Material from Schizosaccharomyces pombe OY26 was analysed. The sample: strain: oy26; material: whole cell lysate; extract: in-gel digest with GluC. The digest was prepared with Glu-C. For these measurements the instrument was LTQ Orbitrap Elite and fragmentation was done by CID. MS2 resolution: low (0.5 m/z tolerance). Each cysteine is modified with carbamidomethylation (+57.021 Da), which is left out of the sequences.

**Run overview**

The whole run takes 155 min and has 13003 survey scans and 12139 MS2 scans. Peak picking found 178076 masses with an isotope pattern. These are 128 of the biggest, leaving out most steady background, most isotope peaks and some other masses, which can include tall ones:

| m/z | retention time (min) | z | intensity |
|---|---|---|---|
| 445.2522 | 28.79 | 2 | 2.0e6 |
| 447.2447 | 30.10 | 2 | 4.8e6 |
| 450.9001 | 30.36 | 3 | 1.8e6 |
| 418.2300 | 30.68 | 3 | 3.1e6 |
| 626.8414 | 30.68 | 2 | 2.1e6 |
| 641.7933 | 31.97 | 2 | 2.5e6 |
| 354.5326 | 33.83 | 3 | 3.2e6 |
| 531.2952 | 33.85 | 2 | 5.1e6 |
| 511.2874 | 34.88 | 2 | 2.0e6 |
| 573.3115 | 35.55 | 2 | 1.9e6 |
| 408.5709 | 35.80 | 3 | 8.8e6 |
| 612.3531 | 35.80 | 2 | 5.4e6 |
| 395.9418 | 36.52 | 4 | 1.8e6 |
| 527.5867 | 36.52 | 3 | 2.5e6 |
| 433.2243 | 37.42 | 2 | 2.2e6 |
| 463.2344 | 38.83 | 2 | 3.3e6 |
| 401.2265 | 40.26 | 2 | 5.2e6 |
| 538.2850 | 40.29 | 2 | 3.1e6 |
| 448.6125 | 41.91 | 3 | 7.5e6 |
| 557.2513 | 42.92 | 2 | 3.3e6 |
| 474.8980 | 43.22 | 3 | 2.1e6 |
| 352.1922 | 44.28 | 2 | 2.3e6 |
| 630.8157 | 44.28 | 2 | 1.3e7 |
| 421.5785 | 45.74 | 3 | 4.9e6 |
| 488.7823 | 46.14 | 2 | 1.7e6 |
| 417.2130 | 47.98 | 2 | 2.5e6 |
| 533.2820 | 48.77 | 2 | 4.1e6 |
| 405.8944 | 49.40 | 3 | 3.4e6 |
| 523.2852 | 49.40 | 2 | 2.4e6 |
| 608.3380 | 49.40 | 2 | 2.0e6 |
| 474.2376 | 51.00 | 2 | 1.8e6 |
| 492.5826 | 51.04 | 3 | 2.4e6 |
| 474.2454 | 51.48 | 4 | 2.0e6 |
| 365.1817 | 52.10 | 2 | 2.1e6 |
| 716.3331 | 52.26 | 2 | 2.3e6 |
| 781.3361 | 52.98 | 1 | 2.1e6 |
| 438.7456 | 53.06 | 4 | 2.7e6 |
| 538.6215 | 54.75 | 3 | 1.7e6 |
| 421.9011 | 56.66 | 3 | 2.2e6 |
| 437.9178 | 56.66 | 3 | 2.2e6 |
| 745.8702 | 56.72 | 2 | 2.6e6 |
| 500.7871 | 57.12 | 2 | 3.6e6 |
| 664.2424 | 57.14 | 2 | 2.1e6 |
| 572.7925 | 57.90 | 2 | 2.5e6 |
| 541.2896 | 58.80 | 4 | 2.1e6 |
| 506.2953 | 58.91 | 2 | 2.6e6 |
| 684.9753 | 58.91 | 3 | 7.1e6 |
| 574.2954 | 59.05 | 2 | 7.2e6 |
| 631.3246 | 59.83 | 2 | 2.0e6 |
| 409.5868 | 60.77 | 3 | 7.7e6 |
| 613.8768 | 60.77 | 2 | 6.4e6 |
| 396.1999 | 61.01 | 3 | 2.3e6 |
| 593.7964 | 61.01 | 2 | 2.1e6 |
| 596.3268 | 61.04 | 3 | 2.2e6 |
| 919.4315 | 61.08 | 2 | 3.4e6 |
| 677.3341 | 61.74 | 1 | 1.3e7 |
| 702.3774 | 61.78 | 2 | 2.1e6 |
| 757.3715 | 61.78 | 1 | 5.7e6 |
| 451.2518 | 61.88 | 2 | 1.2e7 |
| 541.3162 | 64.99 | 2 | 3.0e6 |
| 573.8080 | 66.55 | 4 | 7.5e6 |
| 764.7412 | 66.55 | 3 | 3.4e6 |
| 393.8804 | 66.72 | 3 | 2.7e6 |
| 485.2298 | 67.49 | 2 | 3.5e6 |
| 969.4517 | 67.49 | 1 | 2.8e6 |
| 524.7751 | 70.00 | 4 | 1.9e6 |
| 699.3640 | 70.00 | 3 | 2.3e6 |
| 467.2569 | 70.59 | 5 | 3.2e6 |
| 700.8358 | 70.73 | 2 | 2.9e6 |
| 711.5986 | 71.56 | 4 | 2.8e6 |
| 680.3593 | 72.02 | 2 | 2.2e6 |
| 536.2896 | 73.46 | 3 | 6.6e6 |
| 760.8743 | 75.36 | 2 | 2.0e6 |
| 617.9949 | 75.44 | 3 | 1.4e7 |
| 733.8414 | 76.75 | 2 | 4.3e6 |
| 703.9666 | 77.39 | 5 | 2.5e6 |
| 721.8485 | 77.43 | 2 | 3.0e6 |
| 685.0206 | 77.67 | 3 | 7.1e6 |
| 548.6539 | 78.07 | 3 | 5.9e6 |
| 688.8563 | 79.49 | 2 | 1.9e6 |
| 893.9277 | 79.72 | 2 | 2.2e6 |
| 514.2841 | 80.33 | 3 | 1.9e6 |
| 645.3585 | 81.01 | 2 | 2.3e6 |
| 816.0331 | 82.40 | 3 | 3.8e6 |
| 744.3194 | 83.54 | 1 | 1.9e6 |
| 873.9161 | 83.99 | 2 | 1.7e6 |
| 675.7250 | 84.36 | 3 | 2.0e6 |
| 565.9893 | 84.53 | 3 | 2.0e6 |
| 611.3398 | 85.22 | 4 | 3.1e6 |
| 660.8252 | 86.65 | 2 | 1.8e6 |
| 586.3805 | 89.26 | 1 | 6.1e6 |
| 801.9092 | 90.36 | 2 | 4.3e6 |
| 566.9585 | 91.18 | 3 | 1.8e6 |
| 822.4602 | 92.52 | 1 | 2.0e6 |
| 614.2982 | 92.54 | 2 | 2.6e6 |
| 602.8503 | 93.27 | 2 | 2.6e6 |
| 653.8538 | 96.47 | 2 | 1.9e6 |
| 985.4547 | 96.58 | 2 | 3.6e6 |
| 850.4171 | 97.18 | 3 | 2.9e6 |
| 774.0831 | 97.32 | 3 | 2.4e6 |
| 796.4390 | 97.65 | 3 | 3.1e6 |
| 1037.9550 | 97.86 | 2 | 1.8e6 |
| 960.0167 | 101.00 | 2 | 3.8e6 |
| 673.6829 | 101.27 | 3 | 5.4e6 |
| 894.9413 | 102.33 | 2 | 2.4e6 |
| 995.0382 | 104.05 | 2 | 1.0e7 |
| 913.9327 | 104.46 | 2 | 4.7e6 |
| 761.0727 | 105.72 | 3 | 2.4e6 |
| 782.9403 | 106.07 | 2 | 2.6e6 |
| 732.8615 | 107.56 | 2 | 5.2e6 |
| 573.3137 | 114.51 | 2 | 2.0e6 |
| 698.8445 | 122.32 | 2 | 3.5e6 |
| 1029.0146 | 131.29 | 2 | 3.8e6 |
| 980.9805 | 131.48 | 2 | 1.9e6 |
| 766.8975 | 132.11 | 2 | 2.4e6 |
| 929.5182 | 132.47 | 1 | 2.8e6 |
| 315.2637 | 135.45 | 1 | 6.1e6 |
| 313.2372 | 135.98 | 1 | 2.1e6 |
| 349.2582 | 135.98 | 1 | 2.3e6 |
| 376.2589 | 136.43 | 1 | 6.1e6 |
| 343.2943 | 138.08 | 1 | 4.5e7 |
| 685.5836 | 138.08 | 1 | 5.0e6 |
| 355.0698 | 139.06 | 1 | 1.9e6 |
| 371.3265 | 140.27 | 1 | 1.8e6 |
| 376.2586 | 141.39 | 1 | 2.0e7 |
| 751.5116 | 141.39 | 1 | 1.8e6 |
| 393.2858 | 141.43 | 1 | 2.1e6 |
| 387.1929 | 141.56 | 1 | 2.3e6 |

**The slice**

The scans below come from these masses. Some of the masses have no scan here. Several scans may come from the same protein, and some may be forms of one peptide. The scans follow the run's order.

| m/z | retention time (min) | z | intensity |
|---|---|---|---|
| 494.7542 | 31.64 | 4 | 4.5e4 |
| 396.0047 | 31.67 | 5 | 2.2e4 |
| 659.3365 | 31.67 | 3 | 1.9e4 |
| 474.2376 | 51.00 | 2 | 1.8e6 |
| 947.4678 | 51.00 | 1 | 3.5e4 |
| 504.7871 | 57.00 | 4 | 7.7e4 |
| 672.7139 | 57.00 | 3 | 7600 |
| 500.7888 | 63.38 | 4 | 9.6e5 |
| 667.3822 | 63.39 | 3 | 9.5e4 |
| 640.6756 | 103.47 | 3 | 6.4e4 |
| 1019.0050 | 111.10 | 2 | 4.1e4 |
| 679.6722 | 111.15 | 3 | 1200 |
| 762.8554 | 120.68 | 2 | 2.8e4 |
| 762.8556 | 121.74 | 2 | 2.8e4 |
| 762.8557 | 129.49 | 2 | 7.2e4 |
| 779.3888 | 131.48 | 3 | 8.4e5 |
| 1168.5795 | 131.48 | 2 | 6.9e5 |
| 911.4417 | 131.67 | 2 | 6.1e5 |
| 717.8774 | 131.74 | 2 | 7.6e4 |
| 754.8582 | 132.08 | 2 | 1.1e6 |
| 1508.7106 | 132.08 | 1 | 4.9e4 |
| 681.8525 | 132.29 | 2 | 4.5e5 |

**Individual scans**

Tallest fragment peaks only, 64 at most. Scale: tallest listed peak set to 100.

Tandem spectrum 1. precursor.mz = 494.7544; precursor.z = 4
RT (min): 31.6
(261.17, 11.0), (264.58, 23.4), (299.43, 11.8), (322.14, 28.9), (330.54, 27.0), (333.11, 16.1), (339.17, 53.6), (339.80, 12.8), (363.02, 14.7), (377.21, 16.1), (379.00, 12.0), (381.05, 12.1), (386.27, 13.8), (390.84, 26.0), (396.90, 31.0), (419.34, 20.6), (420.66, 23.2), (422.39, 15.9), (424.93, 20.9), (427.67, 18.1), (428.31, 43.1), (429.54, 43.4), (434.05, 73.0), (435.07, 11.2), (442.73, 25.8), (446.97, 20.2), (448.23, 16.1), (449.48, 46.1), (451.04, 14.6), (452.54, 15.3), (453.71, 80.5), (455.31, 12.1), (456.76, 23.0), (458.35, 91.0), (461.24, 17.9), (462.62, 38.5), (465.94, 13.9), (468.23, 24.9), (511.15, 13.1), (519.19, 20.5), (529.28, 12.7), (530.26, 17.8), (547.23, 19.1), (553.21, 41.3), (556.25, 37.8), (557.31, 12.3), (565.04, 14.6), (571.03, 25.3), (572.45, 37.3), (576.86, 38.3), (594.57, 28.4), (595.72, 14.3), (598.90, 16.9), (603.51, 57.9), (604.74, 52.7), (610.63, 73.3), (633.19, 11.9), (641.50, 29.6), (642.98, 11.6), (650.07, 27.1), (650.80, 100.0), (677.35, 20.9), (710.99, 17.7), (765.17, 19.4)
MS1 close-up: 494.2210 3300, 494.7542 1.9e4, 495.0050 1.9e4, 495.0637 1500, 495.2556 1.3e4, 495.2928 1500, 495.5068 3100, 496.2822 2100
Peak labels: b3 at 419.34 | b11^3 at 434.05 | y4 at 448.23 | y10^2 or b14^3 at 553.21 | b4 at 556.25 | b4 M+1 at 557.31 | b15^3 at 576.86 | y11^2 at 603.51 | y16^3 or b16^3 at 610.63 | b11^2 at 650.80 | y6 at 677.35 | y13^2 at 710.99 | b13^2 at 765.17
Top candidate: FDRHSQTGRVDTKKATE, probability 0.99

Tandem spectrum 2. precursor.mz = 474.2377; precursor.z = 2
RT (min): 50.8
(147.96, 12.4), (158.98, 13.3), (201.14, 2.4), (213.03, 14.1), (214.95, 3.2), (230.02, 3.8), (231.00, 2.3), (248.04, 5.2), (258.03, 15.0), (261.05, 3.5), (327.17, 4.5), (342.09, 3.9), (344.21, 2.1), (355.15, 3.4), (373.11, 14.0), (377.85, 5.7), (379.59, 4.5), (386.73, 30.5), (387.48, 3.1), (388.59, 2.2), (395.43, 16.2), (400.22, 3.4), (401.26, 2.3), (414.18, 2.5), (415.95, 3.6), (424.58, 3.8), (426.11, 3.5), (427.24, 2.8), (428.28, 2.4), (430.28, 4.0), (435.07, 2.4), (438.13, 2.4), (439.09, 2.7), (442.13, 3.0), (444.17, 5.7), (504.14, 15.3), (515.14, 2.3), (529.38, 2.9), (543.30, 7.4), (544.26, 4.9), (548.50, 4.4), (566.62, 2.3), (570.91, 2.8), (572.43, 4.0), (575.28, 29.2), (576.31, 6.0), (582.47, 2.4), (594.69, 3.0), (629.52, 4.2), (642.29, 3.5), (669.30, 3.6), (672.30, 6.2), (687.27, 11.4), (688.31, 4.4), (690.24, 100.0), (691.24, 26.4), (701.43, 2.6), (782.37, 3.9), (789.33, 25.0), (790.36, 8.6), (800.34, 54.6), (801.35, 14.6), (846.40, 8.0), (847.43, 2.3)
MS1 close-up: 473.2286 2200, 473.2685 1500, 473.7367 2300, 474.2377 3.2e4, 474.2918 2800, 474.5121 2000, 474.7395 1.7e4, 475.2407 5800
Peak labels: y1 at 147.96 | b2 at 158.98 | a3 at 230.02 | b3 at 258.03 | y2 at 261.05 | b4-H2O at 355.15 | b4 at 373.11 | y7^2 at 395.43 | b5-H2O at 426.11 | b5 at 444.17 | y4 at 504.14 | y5 at 575.28 | y5 M+1 at 576.31 | b7-H2O at 669.30 | y6-H2O at 672.30 | b7 at 687.27 | b7 M+1 at 688.31 | y6 at 690.24 | y6 M+1 at 691.24 | b8-H2O at 782.37 | y7 at 789.33 | y7 M+1 at 790.36 | b8 at 800.34 | b8 M+1 at 801.35 | y8 at 846.40 | y8 M+1 at 847.43
Top candidate: TGVDAKDIE, probability 0.99

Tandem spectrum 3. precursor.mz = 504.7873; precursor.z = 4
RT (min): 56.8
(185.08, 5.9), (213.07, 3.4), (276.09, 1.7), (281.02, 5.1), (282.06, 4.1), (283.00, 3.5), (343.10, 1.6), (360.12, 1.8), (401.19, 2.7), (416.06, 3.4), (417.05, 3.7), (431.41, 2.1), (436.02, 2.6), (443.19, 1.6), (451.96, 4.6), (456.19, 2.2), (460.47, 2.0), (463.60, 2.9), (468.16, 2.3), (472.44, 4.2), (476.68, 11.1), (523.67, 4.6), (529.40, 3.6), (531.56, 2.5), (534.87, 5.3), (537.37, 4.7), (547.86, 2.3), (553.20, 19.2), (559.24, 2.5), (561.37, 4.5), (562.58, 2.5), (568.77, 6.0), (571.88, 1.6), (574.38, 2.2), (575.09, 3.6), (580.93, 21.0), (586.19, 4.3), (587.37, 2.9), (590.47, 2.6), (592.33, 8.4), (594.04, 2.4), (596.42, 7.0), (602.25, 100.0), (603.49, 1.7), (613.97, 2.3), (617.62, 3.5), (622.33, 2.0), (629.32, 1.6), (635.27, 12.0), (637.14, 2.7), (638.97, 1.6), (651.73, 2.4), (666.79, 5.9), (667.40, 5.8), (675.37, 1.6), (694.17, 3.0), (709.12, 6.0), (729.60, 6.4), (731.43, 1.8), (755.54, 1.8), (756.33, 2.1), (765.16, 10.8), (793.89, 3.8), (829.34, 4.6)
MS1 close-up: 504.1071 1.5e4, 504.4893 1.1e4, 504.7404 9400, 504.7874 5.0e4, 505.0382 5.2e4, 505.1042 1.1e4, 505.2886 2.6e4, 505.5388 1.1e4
Peak labels: b2 at 213.07 | y16^3 at 553.20 | b5 at 559.24 | y5 at 561.37 | b17^3 at 580.93 | y17^3 at 602.25 | y18^3 at 635.27 | y14^2 at 729.60
Top candidate: LVM(ox)AQANVSRAKAVTALKE, probability 0.99

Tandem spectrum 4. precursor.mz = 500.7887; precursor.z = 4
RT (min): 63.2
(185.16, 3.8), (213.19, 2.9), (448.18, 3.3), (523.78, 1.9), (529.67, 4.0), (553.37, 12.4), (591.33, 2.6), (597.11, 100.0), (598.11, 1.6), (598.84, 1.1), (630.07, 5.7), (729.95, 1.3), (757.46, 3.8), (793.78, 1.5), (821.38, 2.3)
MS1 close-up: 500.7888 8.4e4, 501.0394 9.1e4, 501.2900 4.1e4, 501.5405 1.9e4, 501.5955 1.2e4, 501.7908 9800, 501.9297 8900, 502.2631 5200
Compared with scan 3, the neutral mass is about 15.99 Da lighter. Shared peaks include that scan's b2 and y16^3. Moved by the same mass, divided by the ion's charge: that scan's y17^3 to 597.11, y18^3 to 630.07.
Peak labels: a2 at 185.16 | b2 at 213.19 | y15^3 at 529.67 | y16^3 at 553.37 | y17^3 at 597.11 | y18^3 at 630.07
Top candidate: LVMAQANVSRAKAVTALKE, probability 0.60

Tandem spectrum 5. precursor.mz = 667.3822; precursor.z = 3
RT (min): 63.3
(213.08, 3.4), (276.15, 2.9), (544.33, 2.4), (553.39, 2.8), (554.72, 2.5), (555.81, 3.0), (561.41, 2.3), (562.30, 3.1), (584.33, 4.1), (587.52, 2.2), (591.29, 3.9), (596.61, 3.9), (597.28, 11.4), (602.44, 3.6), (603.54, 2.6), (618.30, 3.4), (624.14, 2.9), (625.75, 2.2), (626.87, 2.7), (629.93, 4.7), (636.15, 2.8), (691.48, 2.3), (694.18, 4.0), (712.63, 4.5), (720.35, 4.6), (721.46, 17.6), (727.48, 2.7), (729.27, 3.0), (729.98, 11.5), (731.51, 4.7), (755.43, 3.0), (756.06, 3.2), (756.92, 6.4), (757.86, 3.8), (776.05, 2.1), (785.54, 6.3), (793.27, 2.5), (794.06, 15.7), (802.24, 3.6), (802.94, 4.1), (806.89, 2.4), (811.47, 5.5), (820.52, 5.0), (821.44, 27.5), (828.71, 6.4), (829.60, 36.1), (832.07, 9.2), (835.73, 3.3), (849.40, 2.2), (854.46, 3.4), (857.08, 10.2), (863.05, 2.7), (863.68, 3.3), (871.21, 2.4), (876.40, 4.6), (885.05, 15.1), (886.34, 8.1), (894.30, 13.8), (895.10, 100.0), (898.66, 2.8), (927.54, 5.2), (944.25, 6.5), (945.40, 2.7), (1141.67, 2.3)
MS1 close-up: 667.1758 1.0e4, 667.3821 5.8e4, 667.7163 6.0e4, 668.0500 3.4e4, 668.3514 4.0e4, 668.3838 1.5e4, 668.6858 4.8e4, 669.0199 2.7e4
Peak labels: b2 at 213.08 | y2 at 276.15 | y5 at 561.41 | y11^2 at 587.52 | b6-NH3 at 597.28 | y7 at 731.51 | b17^2 at 863.05 | y17^2 at 894.30 | y18^2 at 944.25 | b11 at 1141.67
Top candidate: LVMAQANVSRAKAVTALKE, probability 0.99

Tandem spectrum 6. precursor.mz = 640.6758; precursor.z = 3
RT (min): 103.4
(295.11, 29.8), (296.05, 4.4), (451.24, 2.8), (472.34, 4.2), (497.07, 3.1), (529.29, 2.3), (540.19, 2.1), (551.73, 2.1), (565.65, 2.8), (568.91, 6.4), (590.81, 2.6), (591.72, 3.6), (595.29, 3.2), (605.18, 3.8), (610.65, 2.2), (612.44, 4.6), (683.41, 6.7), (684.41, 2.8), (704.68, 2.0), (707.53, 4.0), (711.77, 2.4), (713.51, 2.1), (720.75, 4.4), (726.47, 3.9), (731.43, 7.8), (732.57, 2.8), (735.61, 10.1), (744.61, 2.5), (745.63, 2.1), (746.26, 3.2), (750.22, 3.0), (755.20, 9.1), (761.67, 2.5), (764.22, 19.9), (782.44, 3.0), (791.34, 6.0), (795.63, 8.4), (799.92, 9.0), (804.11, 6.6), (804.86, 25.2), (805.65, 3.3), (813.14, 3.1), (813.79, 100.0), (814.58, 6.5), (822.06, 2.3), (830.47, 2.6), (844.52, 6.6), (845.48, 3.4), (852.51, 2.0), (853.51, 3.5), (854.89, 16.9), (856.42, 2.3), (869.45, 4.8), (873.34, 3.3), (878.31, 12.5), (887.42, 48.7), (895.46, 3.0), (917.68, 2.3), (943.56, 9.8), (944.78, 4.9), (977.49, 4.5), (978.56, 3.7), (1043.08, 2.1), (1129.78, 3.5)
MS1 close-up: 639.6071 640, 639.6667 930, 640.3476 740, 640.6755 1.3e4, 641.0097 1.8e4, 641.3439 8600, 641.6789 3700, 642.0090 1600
Peak labels: -
Top candidate: no confident match

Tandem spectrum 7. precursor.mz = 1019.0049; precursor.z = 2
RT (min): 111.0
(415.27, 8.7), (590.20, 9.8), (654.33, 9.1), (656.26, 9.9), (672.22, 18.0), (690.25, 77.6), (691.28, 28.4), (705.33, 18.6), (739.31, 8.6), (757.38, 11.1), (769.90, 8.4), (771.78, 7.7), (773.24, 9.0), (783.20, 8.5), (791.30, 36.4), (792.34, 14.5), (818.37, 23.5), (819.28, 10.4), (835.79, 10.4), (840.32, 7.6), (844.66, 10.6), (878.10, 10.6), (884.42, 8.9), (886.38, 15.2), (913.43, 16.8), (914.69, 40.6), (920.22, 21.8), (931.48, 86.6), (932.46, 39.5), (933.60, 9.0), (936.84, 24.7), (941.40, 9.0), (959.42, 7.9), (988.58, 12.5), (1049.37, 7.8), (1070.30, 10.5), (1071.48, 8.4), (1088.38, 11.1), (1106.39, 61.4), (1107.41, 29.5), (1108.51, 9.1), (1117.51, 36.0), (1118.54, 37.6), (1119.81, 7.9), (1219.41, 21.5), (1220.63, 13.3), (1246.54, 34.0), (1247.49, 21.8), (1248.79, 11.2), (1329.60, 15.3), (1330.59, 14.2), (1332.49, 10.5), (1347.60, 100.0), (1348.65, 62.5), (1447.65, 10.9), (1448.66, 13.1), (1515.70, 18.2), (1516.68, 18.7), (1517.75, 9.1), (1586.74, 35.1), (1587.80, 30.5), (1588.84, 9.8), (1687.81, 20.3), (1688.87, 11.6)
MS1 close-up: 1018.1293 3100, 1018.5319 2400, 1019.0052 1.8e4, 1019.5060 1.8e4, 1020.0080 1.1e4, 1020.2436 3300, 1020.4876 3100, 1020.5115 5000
Peak labels: a4 at 415.27 | b5 at 590.20 | y7-H2O at 672.22 | y7 at 690.25 | y7 M+1 at 691.28 | b6 at 705.33 | y8-H2O at 773.24 | y8 at 791.30 | y8 M+1 at 792.34 | b7 at 818.37 | b7 M+1 at 819.28 | b8-H2O at 913.43 | y9 at 920.22 | b8 at 931.48 | b8 M+1 at 932.46 | b9 at 988.58 | y10 at 1049.37 | y11-H2O at 1088.38 | y11 at 1106.39 | y11 M+1 at 1107.41 | b10 at 1117.51 | y12 at 1219.41 | b11 at 1246.54 | b11 M+1 at 1247.49 | b12-H2O at 1329.60 | y13 at 1332.49 | b12 at 1347.60 | b12 M+1 at 1348.65 | y14 at 1447.65 | b14 at 1515.70 | b14 M+1 at 1516.68 | b15 at 1586.74 | b15 M+1 at 1587.80 | b16 at 1687.81 | b16 M+1 at 1688.87
Top candidate: SKNLFDLLGEETPAATTTE, probability 0.99

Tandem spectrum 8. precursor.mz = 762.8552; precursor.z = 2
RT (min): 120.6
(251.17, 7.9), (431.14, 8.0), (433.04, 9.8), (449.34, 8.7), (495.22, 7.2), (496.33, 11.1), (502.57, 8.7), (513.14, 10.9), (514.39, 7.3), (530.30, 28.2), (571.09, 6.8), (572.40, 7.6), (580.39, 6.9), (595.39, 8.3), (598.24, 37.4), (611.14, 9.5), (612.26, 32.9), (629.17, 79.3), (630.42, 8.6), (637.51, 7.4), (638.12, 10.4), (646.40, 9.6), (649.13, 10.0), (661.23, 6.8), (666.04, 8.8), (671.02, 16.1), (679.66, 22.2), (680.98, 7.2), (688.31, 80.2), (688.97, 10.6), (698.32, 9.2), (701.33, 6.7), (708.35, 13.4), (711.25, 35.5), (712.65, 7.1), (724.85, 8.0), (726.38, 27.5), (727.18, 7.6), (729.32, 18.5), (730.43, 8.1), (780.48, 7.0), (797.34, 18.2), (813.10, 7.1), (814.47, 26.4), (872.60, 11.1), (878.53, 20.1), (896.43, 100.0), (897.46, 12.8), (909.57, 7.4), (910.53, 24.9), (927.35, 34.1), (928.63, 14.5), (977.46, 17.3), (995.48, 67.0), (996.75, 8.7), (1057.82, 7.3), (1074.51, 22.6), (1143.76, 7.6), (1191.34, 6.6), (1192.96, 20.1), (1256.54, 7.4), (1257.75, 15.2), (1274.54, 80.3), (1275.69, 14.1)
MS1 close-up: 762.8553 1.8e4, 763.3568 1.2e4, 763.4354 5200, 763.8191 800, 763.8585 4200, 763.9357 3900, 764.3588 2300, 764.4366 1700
Peak labels: y2 at 251.17 | b4 at 431.14 | b5-NH3 at 513.14 | b5 at 530.30 | y5-H2O at 580.39 | y5 at 598.24 | b6-H2O at 611.14 | b6-NH3 at 612.26 | b6 at 629.17 | y6 at 711.25 | b7-NH3 at 726.38 | b8-NH3 at 797.34 | b8 at 814.47 | y8 at 896.43 | y8 M+1 at 897.46 | b9-H2O at 909.57 | b9-NH3 at 910.53 | b9 at 927.35 | y9-H2O at 977.46 | y9 at 995.48 | b10 at 1074.51 | b12-H2O at 1256.54 | b12 at 1274.54 | b12 M+1 at 1275.69
Top candidate: NNSDVVNAIM(ox)SLTM, probability 0.99

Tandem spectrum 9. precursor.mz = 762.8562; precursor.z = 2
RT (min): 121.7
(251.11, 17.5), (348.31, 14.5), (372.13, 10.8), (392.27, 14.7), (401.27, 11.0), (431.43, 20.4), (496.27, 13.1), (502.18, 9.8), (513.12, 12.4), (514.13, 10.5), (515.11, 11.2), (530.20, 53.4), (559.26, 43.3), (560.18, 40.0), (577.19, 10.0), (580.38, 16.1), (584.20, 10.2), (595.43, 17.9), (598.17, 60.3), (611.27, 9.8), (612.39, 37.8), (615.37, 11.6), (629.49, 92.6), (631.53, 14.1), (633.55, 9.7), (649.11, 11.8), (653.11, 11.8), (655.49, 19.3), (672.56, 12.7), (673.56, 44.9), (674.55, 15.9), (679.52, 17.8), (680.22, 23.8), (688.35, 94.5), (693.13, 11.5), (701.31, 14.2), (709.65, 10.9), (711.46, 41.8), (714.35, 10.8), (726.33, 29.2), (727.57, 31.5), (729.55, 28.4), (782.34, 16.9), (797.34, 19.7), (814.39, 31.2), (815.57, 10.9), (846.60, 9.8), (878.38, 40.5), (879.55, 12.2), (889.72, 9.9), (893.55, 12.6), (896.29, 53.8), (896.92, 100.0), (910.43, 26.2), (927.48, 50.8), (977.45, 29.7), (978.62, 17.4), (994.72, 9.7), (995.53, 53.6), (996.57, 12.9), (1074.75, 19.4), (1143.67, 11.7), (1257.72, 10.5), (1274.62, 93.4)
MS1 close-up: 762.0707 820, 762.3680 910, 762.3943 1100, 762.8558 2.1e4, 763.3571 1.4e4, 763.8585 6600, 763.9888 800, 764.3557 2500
The same precursor as scan 8. Recurring here: that scan's b8, b9, b12, y2, y5, y6, y8 and y9.
Peak labels: y2 at 251.11 | b4 at 431.43 | a5 at 502.18 | b5-NH3 at 513.12 | b5 at 530.20 | y5 at 598.17 | b6-H2O at 611.27 | b6-NH3 at 612.39 | b6 at 629.49 | y6 at 711.46 | b7-NH3 at 726.33 | y7 at 782.34 | b8-NH3 at 797.34 | b8 at 814.39 | b8 M+1 at 815.57 | y8 at 896.29 | b9-NH3 at 910.43 | b9 at 927.48 | y9-H2O at 977.45 | y9-H2O M+1 at 978.62 | y9 at 995.53 | y9 M+1 at 996.57 | b11-H2O at 1143.67 | b12 at 1274.62
Top candidate: NNSDVVNAIM(ox)SLTM, probability 0.99

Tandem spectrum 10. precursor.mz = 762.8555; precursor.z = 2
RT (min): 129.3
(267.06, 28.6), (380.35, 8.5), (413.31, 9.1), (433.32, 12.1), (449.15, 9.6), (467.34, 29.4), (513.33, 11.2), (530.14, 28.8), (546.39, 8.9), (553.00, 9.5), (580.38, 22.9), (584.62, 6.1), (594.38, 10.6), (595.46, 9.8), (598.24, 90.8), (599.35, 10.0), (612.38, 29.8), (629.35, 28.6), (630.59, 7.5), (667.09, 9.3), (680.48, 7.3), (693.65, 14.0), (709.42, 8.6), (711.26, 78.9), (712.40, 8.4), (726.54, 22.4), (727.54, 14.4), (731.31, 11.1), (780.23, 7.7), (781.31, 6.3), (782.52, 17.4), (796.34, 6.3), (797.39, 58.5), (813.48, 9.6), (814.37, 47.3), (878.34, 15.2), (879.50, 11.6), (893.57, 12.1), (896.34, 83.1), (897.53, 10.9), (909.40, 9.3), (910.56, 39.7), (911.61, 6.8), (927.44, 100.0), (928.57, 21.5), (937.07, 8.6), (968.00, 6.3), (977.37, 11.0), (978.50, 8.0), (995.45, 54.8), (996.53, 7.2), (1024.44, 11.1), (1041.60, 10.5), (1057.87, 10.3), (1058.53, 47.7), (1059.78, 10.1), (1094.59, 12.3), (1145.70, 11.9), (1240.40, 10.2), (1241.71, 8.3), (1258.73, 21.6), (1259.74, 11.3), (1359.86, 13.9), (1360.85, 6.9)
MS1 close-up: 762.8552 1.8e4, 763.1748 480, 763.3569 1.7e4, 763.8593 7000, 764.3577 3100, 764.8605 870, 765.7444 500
The same precursor as scan 8, but 9 min later. A modification may sit on another residue here, which would move the fragments between the two sites. The peaks in common include that scan's b5, b6, b8, b9, y5, y6, y8 and y9.
Peak labels: y2 at 267.06 | y3 at 380.35 | b4-H2O at 413.31 | y4-H2O at 449.15 | y4 at 467.34 | b5-NH3 at 513.33 | b5 at 530.14 | y5 at 598.24 | y5 M+1 at 599.35 | b6-NH3 at 612.38 | b6 at 629.35 | y6 at 711.26 | y6 M+1 at 712.40 | y7 at 782.52 | b8-H2O at 796.34 | b8-NH3 at 797.39 | b8 at 814.37 | y8-H2O at 878.34 | y8 at 896.34 | y8 M+1 at 897.53 | b9-H2O at 909.40 | b9 at 927.44 | b9 M+1 at 928.57 | y9 at 995.45 | y9 M+1 at 996.53 | b10-NH3 at 1041.60 | b10 at 1058.53 | y10 at 1094.59 | b11 at 1145.70 | b12-NH3 at 1241.71 | b12 at 1258.73 | b12 M+1 at 1259.74
Top candidate: NNSDVVNAIMSLTM(ox), probability 0.99

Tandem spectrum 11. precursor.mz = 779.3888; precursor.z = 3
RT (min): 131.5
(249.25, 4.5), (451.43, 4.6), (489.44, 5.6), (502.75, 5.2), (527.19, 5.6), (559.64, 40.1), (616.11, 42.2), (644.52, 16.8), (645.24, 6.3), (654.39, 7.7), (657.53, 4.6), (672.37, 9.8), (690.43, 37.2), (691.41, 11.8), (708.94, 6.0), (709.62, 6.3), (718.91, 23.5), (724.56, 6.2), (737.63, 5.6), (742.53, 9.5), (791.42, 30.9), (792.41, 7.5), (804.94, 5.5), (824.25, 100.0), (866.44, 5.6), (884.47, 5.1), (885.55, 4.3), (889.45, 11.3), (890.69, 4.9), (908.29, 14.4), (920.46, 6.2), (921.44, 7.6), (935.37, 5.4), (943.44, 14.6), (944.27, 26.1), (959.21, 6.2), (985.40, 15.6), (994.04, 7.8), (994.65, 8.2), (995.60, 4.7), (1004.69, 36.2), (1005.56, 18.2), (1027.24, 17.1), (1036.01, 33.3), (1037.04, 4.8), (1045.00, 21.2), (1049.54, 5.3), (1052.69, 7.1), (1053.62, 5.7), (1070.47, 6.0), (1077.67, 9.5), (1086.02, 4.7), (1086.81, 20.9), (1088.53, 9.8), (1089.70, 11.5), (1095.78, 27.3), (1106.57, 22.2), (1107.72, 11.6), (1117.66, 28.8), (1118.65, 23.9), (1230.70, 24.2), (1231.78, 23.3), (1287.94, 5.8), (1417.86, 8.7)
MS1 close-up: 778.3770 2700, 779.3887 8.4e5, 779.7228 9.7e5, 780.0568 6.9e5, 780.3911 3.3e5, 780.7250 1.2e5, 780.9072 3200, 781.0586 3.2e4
Compared with scan 7, this peptide measures about 299.15 Da heavier. Recurring here: that scan's y7, y8, y9, y10 and y11. Shifted by that mass: scan 7's b5 to 889.45 (b8 here), b6 to 1004.69 (b9 here), b7 to 1117.66 (b10 here), b8 to 1230.70 (b11 here).
Peak labels: y2 at 249.25 | b9^2 at 502.75 | b10^2 at 559.64 | b11^2 at 616.11 | b12^2 at 644.52 | y7-H2O at 672.37 | y7 at 690.43 | y7 M+1 at 691.41 | b13^2 at 708.94 | b7-H2O at 724.56 | b7 at 742.53 | y8 at 791.42 | y8 M+1 at 792.41 | b15^2 at 824.25 | b8 at 889.45 | b17^2 at 908.29 | y9 at 920.46 | b18^2 at 943.44 | b19^2 at 994.04 | b9 at 1004.69 | b9 M+1 at 1005.56 | b20-H2O^2 or b20-NH3^2 at 1036.01 | b20^2 at 1045.00 | y10 at 1049.54 | y11-H2O at 1088.53 | a10 at 1089.70 | y11 at 1106.57 | y11 M+1 at 1107.72 | b10 at 1117.66 | b10 M+1 at 1118.65 | b11 at 1230.70 | b11 M+1 at 1231.78
Top candidate: (ac)-SVASKNLFDLLGEETPAATTTE, probability 0.99

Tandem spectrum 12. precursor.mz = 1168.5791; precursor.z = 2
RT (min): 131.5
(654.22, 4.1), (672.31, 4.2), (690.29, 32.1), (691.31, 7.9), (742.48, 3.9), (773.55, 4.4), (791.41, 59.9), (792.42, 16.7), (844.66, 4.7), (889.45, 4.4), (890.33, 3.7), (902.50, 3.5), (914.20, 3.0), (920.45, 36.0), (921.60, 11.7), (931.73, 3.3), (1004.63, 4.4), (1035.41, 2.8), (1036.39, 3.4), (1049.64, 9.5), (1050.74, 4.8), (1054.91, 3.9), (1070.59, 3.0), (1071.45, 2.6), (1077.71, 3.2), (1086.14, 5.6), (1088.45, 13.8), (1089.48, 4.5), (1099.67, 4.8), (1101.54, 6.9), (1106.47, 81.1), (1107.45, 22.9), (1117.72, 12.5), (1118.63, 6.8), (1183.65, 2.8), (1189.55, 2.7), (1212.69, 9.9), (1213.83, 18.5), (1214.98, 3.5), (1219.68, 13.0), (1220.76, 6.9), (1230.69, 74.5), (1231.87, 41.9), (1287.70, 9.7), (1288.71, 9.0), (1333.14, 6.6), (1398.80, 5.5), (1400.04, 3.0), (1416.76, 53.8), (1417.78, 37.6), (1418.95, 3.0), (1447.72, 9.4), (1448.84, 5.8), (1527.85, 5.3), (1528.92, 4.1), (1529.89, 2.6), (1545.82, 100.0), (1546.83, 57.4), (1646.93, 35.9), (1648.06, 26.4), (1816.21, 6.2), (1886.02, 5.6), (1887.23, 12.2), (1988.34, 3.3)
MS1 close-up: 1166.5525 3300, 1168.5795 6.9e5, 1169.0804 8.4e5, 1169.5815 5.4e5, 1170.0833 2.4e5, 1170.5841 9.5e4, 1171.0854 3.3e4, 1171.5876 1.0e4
The same neutral mass as scan 11, in a different charge state and at about the same time. The peaks in common include scan 11's b9, b10, b11, y7, y8, y9, y10 and y11.
Peak labels: y7-H2O at 672.31 | y7 at 690.29 | y7 M+1 at 691.31 | b7 at 742.48 | y8 at 791.41 | y8 M+1 at 792.42 | b8 at 889.45 | y9-H2O at 902.50 | y9 at 920.45 | y9 M+1 at 921.60 | b9 at 1004.63 | y10 at 1049.64 | y10 M+1 at 1050.74 | y11-H2O at 1088.45 | y11-H2O M+1 at 1089.48 | b10-H2O at 1099.67 | y11 at 1106.47 | y11 M+1 at 1107.45 | b10 at 1117.72 | b10 M+1 at 1118.63 | b11-H2O at 1212.69 | y12 at 1219.68 | y12 M+1 at 1220.76 | b11 at 1230.69 | b11 M+1 at 1231.87 | b12 at 1287.70 | b12 M+1 at 1288.71 | b13-H2O at 1398.80 | b13 at 1416.76 | b13 M+1 at 1417.78 | y14 at 1447.72 | y14 M+1 at 1448.84 | b14-H2O at 1527.85 | b14 at 1545.82 | b14 M+1 at 1546.83 | b15 at 1646.93 | b15 M+1 at 1648.06 | b18 at 1886.02
Top candidate: (ac)-SVASKNLFDLLGEETPAATTTE, probability 0.98

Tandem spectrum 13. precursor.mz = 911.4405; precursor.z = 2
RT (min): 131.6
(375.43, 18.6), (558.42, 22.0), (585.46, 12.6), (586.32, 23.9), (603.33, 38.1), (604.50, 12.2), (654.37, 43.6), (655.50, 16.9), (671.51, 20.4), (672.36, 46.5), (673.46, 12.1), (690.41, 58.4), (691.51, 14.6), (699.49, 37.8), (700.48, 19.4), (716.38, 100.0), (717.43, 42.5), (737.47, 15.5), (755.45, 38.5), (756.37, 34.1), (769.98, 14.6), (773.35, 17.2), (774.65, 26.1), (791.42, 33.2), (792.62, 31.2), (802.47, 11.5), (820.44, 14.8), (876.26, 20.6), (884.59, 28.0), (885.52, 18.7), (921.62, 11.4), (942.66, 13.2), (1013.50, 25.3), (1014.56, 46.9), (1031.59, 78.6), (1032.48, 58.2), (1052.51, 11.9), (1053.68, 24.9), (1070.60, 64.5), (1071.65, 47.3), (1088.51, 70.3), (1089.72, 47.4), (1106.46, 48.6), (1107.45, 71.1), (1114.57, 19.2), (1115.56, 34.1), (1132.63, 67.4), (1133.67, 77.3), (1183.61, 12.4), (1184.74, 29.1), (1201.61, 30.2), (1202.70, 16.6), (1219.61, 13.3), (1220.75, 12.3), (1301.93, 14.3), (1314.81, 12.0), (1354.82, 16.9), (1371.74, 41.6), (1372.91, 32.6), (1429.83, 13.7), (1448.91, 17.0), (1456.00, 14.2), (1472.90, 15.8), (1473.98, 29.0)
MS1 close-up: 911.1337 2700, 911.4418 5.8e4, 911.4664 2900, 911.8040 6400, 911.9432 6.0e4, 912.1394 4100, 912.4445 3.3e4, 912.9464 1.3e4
Compared with scan 7, this peptide measures about 215.13 Da lighter. Shared peaks include that scan's y7, y8, y11 and y12. Moved by the same mass: that scan's b7 to 603.33 (b5 here), b8 to 716.38 (b6 here), b11 to 1031.59 (b9 here), b12 to 1132.63 (b10 here), b15 to 1371.74 (b13 here).
Peak labels: b5-H2O at 585.46 | b5-NH3 at 586.32 | b5 at 603.33 | b5 M+1 at 604.50 | y7 at 690.41 | y7 M+1 at 691.51 | b6-NH3 at 699.49 | b6-NH3 M+1 at 700.48 | b6 at 716.38 | b6 M+1 at 717.43 | b7-H2O at 755.45 | b7 or y8-H2O at 773.35 | y8 at 791.42 | b8-H2O at 884.59 | b9-H2O at 1013.50 | b9-NH3 at 1014.56 | b9 at 1031.59 | b9 M+1 at 1032.48 | y11 at 1106.46 | b10-H2O at 1114.57 | b10-NH3 at 1115.56 | b10 at 1132.63 | y12 at 1219.61 | y12 M+1 at 1220.75 | b13 at 1371.74 | b13 M+1 at 1372.91 | b14 at 1472.90
Top candidate: NLFDLLGEETPAATTTE, probability 0.99

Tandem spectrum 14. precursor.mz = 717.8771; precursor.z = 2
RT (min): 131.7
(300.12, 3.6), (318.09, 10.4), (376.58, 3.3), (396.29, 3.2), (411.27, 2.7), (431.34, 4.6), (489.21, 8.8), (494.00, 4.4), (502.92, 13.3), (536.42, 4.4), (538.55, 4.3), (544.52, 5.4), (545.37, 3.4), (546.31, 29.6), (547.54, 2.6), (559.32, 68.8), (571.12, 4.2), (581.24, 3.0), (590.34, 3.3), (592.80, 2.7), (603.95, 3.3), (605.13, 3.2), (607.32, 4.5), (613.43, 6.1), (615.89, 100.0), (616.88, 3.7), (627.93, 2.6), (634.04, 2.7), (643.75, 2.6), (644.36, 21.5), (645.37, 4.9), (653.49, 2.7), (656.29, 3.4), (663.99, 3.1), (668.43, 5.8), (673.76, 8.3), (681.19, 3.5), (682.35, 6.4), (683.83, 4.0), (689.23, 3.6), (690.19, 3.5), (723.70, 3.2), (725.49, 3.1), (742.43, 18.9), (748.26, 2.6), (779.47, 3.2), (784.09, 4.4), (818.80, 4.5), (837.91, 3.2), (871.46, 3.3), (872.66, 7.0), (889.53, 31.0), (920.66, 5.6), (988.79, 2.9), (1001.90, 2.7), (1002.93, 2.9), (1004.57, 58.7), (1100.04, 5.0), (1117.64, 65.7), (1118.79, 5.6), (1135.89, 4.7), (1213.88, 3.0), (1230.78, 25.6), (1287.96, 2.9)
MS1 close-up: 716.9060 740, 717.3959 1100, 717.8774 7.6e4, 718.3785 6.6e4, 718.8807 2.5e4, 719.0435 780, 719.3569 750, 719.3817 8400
Relative to scan 12, this peptide measures about 901.40 Da lighter. Shared peaks include scan 12's b7, b8, b9, b10 and b11. Moved by the same mass: scan 12's y12 to 318.09 (y3 here), y14 to 546.31 (y5 here).
Peak labels: y3 at 318.09 | y4 at 431.34 | b9^2 at 502.92 | y5 at 546.31 | b10^2 or y10-H2O^2 at 559.32 | y11^2 at 603.95 | b11^2 at 615.89 | b12^2 or y12-H2O^2 at 644.36 | y12^2 at 653.49 | b7-NH3 at 725.49 | b7 at 742.43 | b8-H2O at 871.46 | b8 at 889.53 | y8 at 920.66 | b9 at 1004.57 | b10 at 1117.64 | b10 M+1 at 1118.79 | b11 at 1230.78
Top candidate: (ac)-SVASKNLFDLLGE, probability 0.99

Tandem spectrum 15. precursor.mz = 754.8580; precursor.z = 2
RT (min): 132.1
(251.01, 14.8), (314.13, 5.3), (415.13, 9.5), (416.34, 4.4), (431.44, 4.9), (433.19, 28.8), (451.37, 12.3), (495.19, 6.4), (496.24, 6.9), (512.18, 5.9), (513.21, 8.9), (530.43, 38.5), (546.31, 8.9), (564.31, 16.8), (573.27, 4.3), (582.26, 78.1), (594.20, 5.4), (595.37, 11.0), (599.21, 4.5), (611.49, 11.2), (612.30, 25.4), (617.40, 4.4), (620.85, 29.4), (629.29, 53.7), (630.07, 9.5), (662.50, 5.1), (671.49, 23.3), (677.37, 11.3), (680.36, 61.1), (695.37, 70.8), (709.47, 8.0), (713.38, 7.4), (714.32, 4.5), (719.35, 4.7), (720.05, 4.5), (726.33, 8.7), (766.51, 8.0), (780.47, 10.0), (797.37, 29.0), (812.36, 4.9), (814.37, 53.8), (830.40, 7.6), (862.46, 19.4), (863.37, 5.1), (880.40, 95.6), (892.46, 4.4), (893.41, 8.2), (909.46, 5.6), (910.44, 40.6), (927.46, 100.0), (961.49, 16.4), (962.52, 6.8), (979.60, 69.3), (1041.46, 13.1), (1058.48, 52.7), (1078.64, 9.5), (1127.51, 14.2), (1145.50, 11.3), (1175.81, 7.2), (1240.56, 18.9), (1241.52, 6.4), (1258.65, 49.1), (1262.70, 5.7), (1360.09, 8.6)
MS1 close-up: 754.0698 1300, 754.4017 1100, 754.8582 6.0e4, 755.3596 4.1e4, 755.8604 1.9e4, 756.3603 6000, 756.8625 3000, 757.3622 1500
Against scan 8, the neutral mass is about 15.99 Da lighter. Recurring here: scan 8's b6, b8, b9 and y2. Moved by the same mass: that scan's b10 to 1058.48, b12 to 1258.65, y5 to 582.26, y6 to 695.37, y8 to 880.40.
Peak labels: y2 at 251.01 | y4-H2O at 433.19 | y4 at 451.37 | b5-H2O at 512.18 | b5-NH3 at 513.21 | y5-H2O at 564.31 | y5 at 582.26 | b6-NH3 at 612.30 | b6 at 629.29 | y6-H2O at 677.37 | y6 at 695.37 | b7-NH3 at 726.33 | y7 at 766.51 | b8-NH3 at 797.37 | b8 at 814.37 | y8-H2O at 862.46 | y8 at 880.40 | b9-H2O at 909.46 | b9-NH3 at 910.44 | b9 at 927.46 | y9-H2O at 961.49 | y9 at 979.60 | b10-NH3 at 1041.46 | b10 at 1058.48 | y10 at 1078.64 | b11-H2O at 1127.51 | b11 at 1145.50 | b12-H2O at 1240.56 | b12 at 1258.65 | y12-H2O at 1262.70
Top candidate: NNSDVVNAIMSLTM, probability 0.99

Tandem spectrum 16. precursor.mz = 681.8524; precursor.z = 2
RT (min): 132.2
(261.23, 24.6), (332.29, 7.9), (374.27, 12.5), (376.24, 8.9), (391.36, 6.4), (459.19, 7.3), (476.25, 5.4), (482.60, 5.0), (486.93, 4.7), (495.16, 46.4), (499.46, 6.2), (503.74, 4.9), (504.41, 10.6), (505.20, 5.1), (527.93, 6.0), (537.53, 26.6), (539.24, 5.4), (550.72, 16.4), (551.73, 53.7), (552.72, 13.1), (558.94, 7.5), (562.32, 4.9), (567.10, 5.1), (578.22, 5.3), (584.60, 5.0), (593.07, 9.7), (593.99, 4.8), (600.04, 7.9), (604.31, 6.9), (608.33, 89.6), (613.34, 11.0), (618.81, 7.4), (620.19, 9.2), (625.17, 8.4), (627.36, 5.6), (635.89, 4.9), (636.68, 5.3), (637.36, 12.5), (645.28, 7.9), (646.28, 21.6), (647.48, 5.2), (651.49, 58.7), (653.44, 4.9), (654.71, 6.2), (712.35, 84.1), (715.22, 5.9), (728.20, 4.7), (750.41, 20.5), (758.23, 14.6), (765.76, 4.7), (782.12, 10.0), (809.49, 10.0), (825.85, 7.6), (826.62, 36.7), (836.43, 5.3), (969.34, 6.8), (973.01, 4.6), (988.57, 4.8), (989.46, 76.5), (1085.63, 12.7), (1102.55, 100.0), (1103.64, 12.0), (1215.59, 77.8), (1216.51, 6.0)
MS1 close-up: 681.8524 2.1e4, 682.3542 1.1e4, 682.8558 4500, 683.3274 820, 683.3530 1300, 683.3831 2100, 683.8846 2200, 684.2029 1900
Peak labels: -
Top candidate: unassigned

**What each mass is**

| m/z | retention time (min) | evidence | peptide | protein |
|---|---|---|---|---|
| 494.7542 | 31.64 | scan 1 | FDRHSQTGRVDTKKATE | oga1 |
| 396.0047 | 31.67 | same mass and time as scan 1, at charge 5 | FDRHSQTGRVDTKKATE | oga1 |
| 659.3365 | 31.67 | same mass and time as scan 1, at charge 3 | FDRHSQTGRVDTKKATE | oga1 |
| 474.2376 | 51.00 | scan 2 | TGVDAKDIE | egd2 |
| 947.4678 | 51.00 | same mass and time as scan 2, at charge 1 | TGVDAKDIE | egd2 |
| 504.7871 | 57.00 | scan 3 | LVM(ox)AQANVSRAKAVTALKE | egd2 |
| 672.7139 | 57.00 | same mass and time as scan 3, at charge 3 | LVM(ox)AQANVSRAKAVTALKE | egd2 |
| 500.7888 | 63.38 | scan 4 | LVMAQANVSRAKAVTALKE (uncertain) | egd2, if the peptide is right |
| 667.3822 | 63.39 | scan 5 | LVMAQANVSRAKAVTALKE | egd2 |
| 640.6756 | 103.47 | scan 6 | unknown | - |
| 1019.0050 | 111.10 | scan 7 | SKNLFDLLGEETPAATTTE | oga1 |
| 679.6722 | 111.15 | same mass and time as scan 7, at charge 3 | SKNLFDLLGEETPAATTTE | oga1 |
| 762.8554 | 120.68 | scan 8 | NNSDVVNAIM(ox)SLTM | egd2 |
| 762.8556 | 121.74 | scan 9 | NNSDVVNAIM(ox)SLTM | egd2 |
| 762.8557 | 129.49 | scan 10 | NNSDVVNAIMSLTM(ox) | egd2 |
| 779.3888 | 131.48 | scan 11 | (ac)-SVASKNLFDLLGEETPAATTTE | oga1 |
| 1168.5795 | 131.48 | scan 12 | (ac)-SVASKNLFDLLGEETPAATTTE | oga1 |
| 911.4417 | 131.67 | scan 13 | NLFDLLGEETPAATTTE | oga1 |
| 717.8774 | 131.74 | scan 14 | (ac)-SVASKNLFDLLGE | oga1 |
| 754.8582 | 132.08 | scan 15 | NNSDVVNAIMSLTM | egd2 |
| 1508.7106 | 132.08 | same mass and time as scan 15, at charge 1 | NNSDVVNAIMSLTM | egd2 |
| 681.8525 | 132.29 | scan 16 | unknown | - |

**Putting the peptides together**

- Scans 1, 7, 11, 12, 13 and 14: 5 peptides of Ribosome-associated protein oga1 (oga1, O42914). These scans cover residues 2-23 and 122-138 of its 284 residues.
- Scans 2, 3, 5, 8, 9, 10 and 15: 3 peptides of Nascent polypeptide-associated complex subunit alpha (egd2, P87147). These scans cover residues 132-173 of its 173 residues. Scan 4 may belong here too.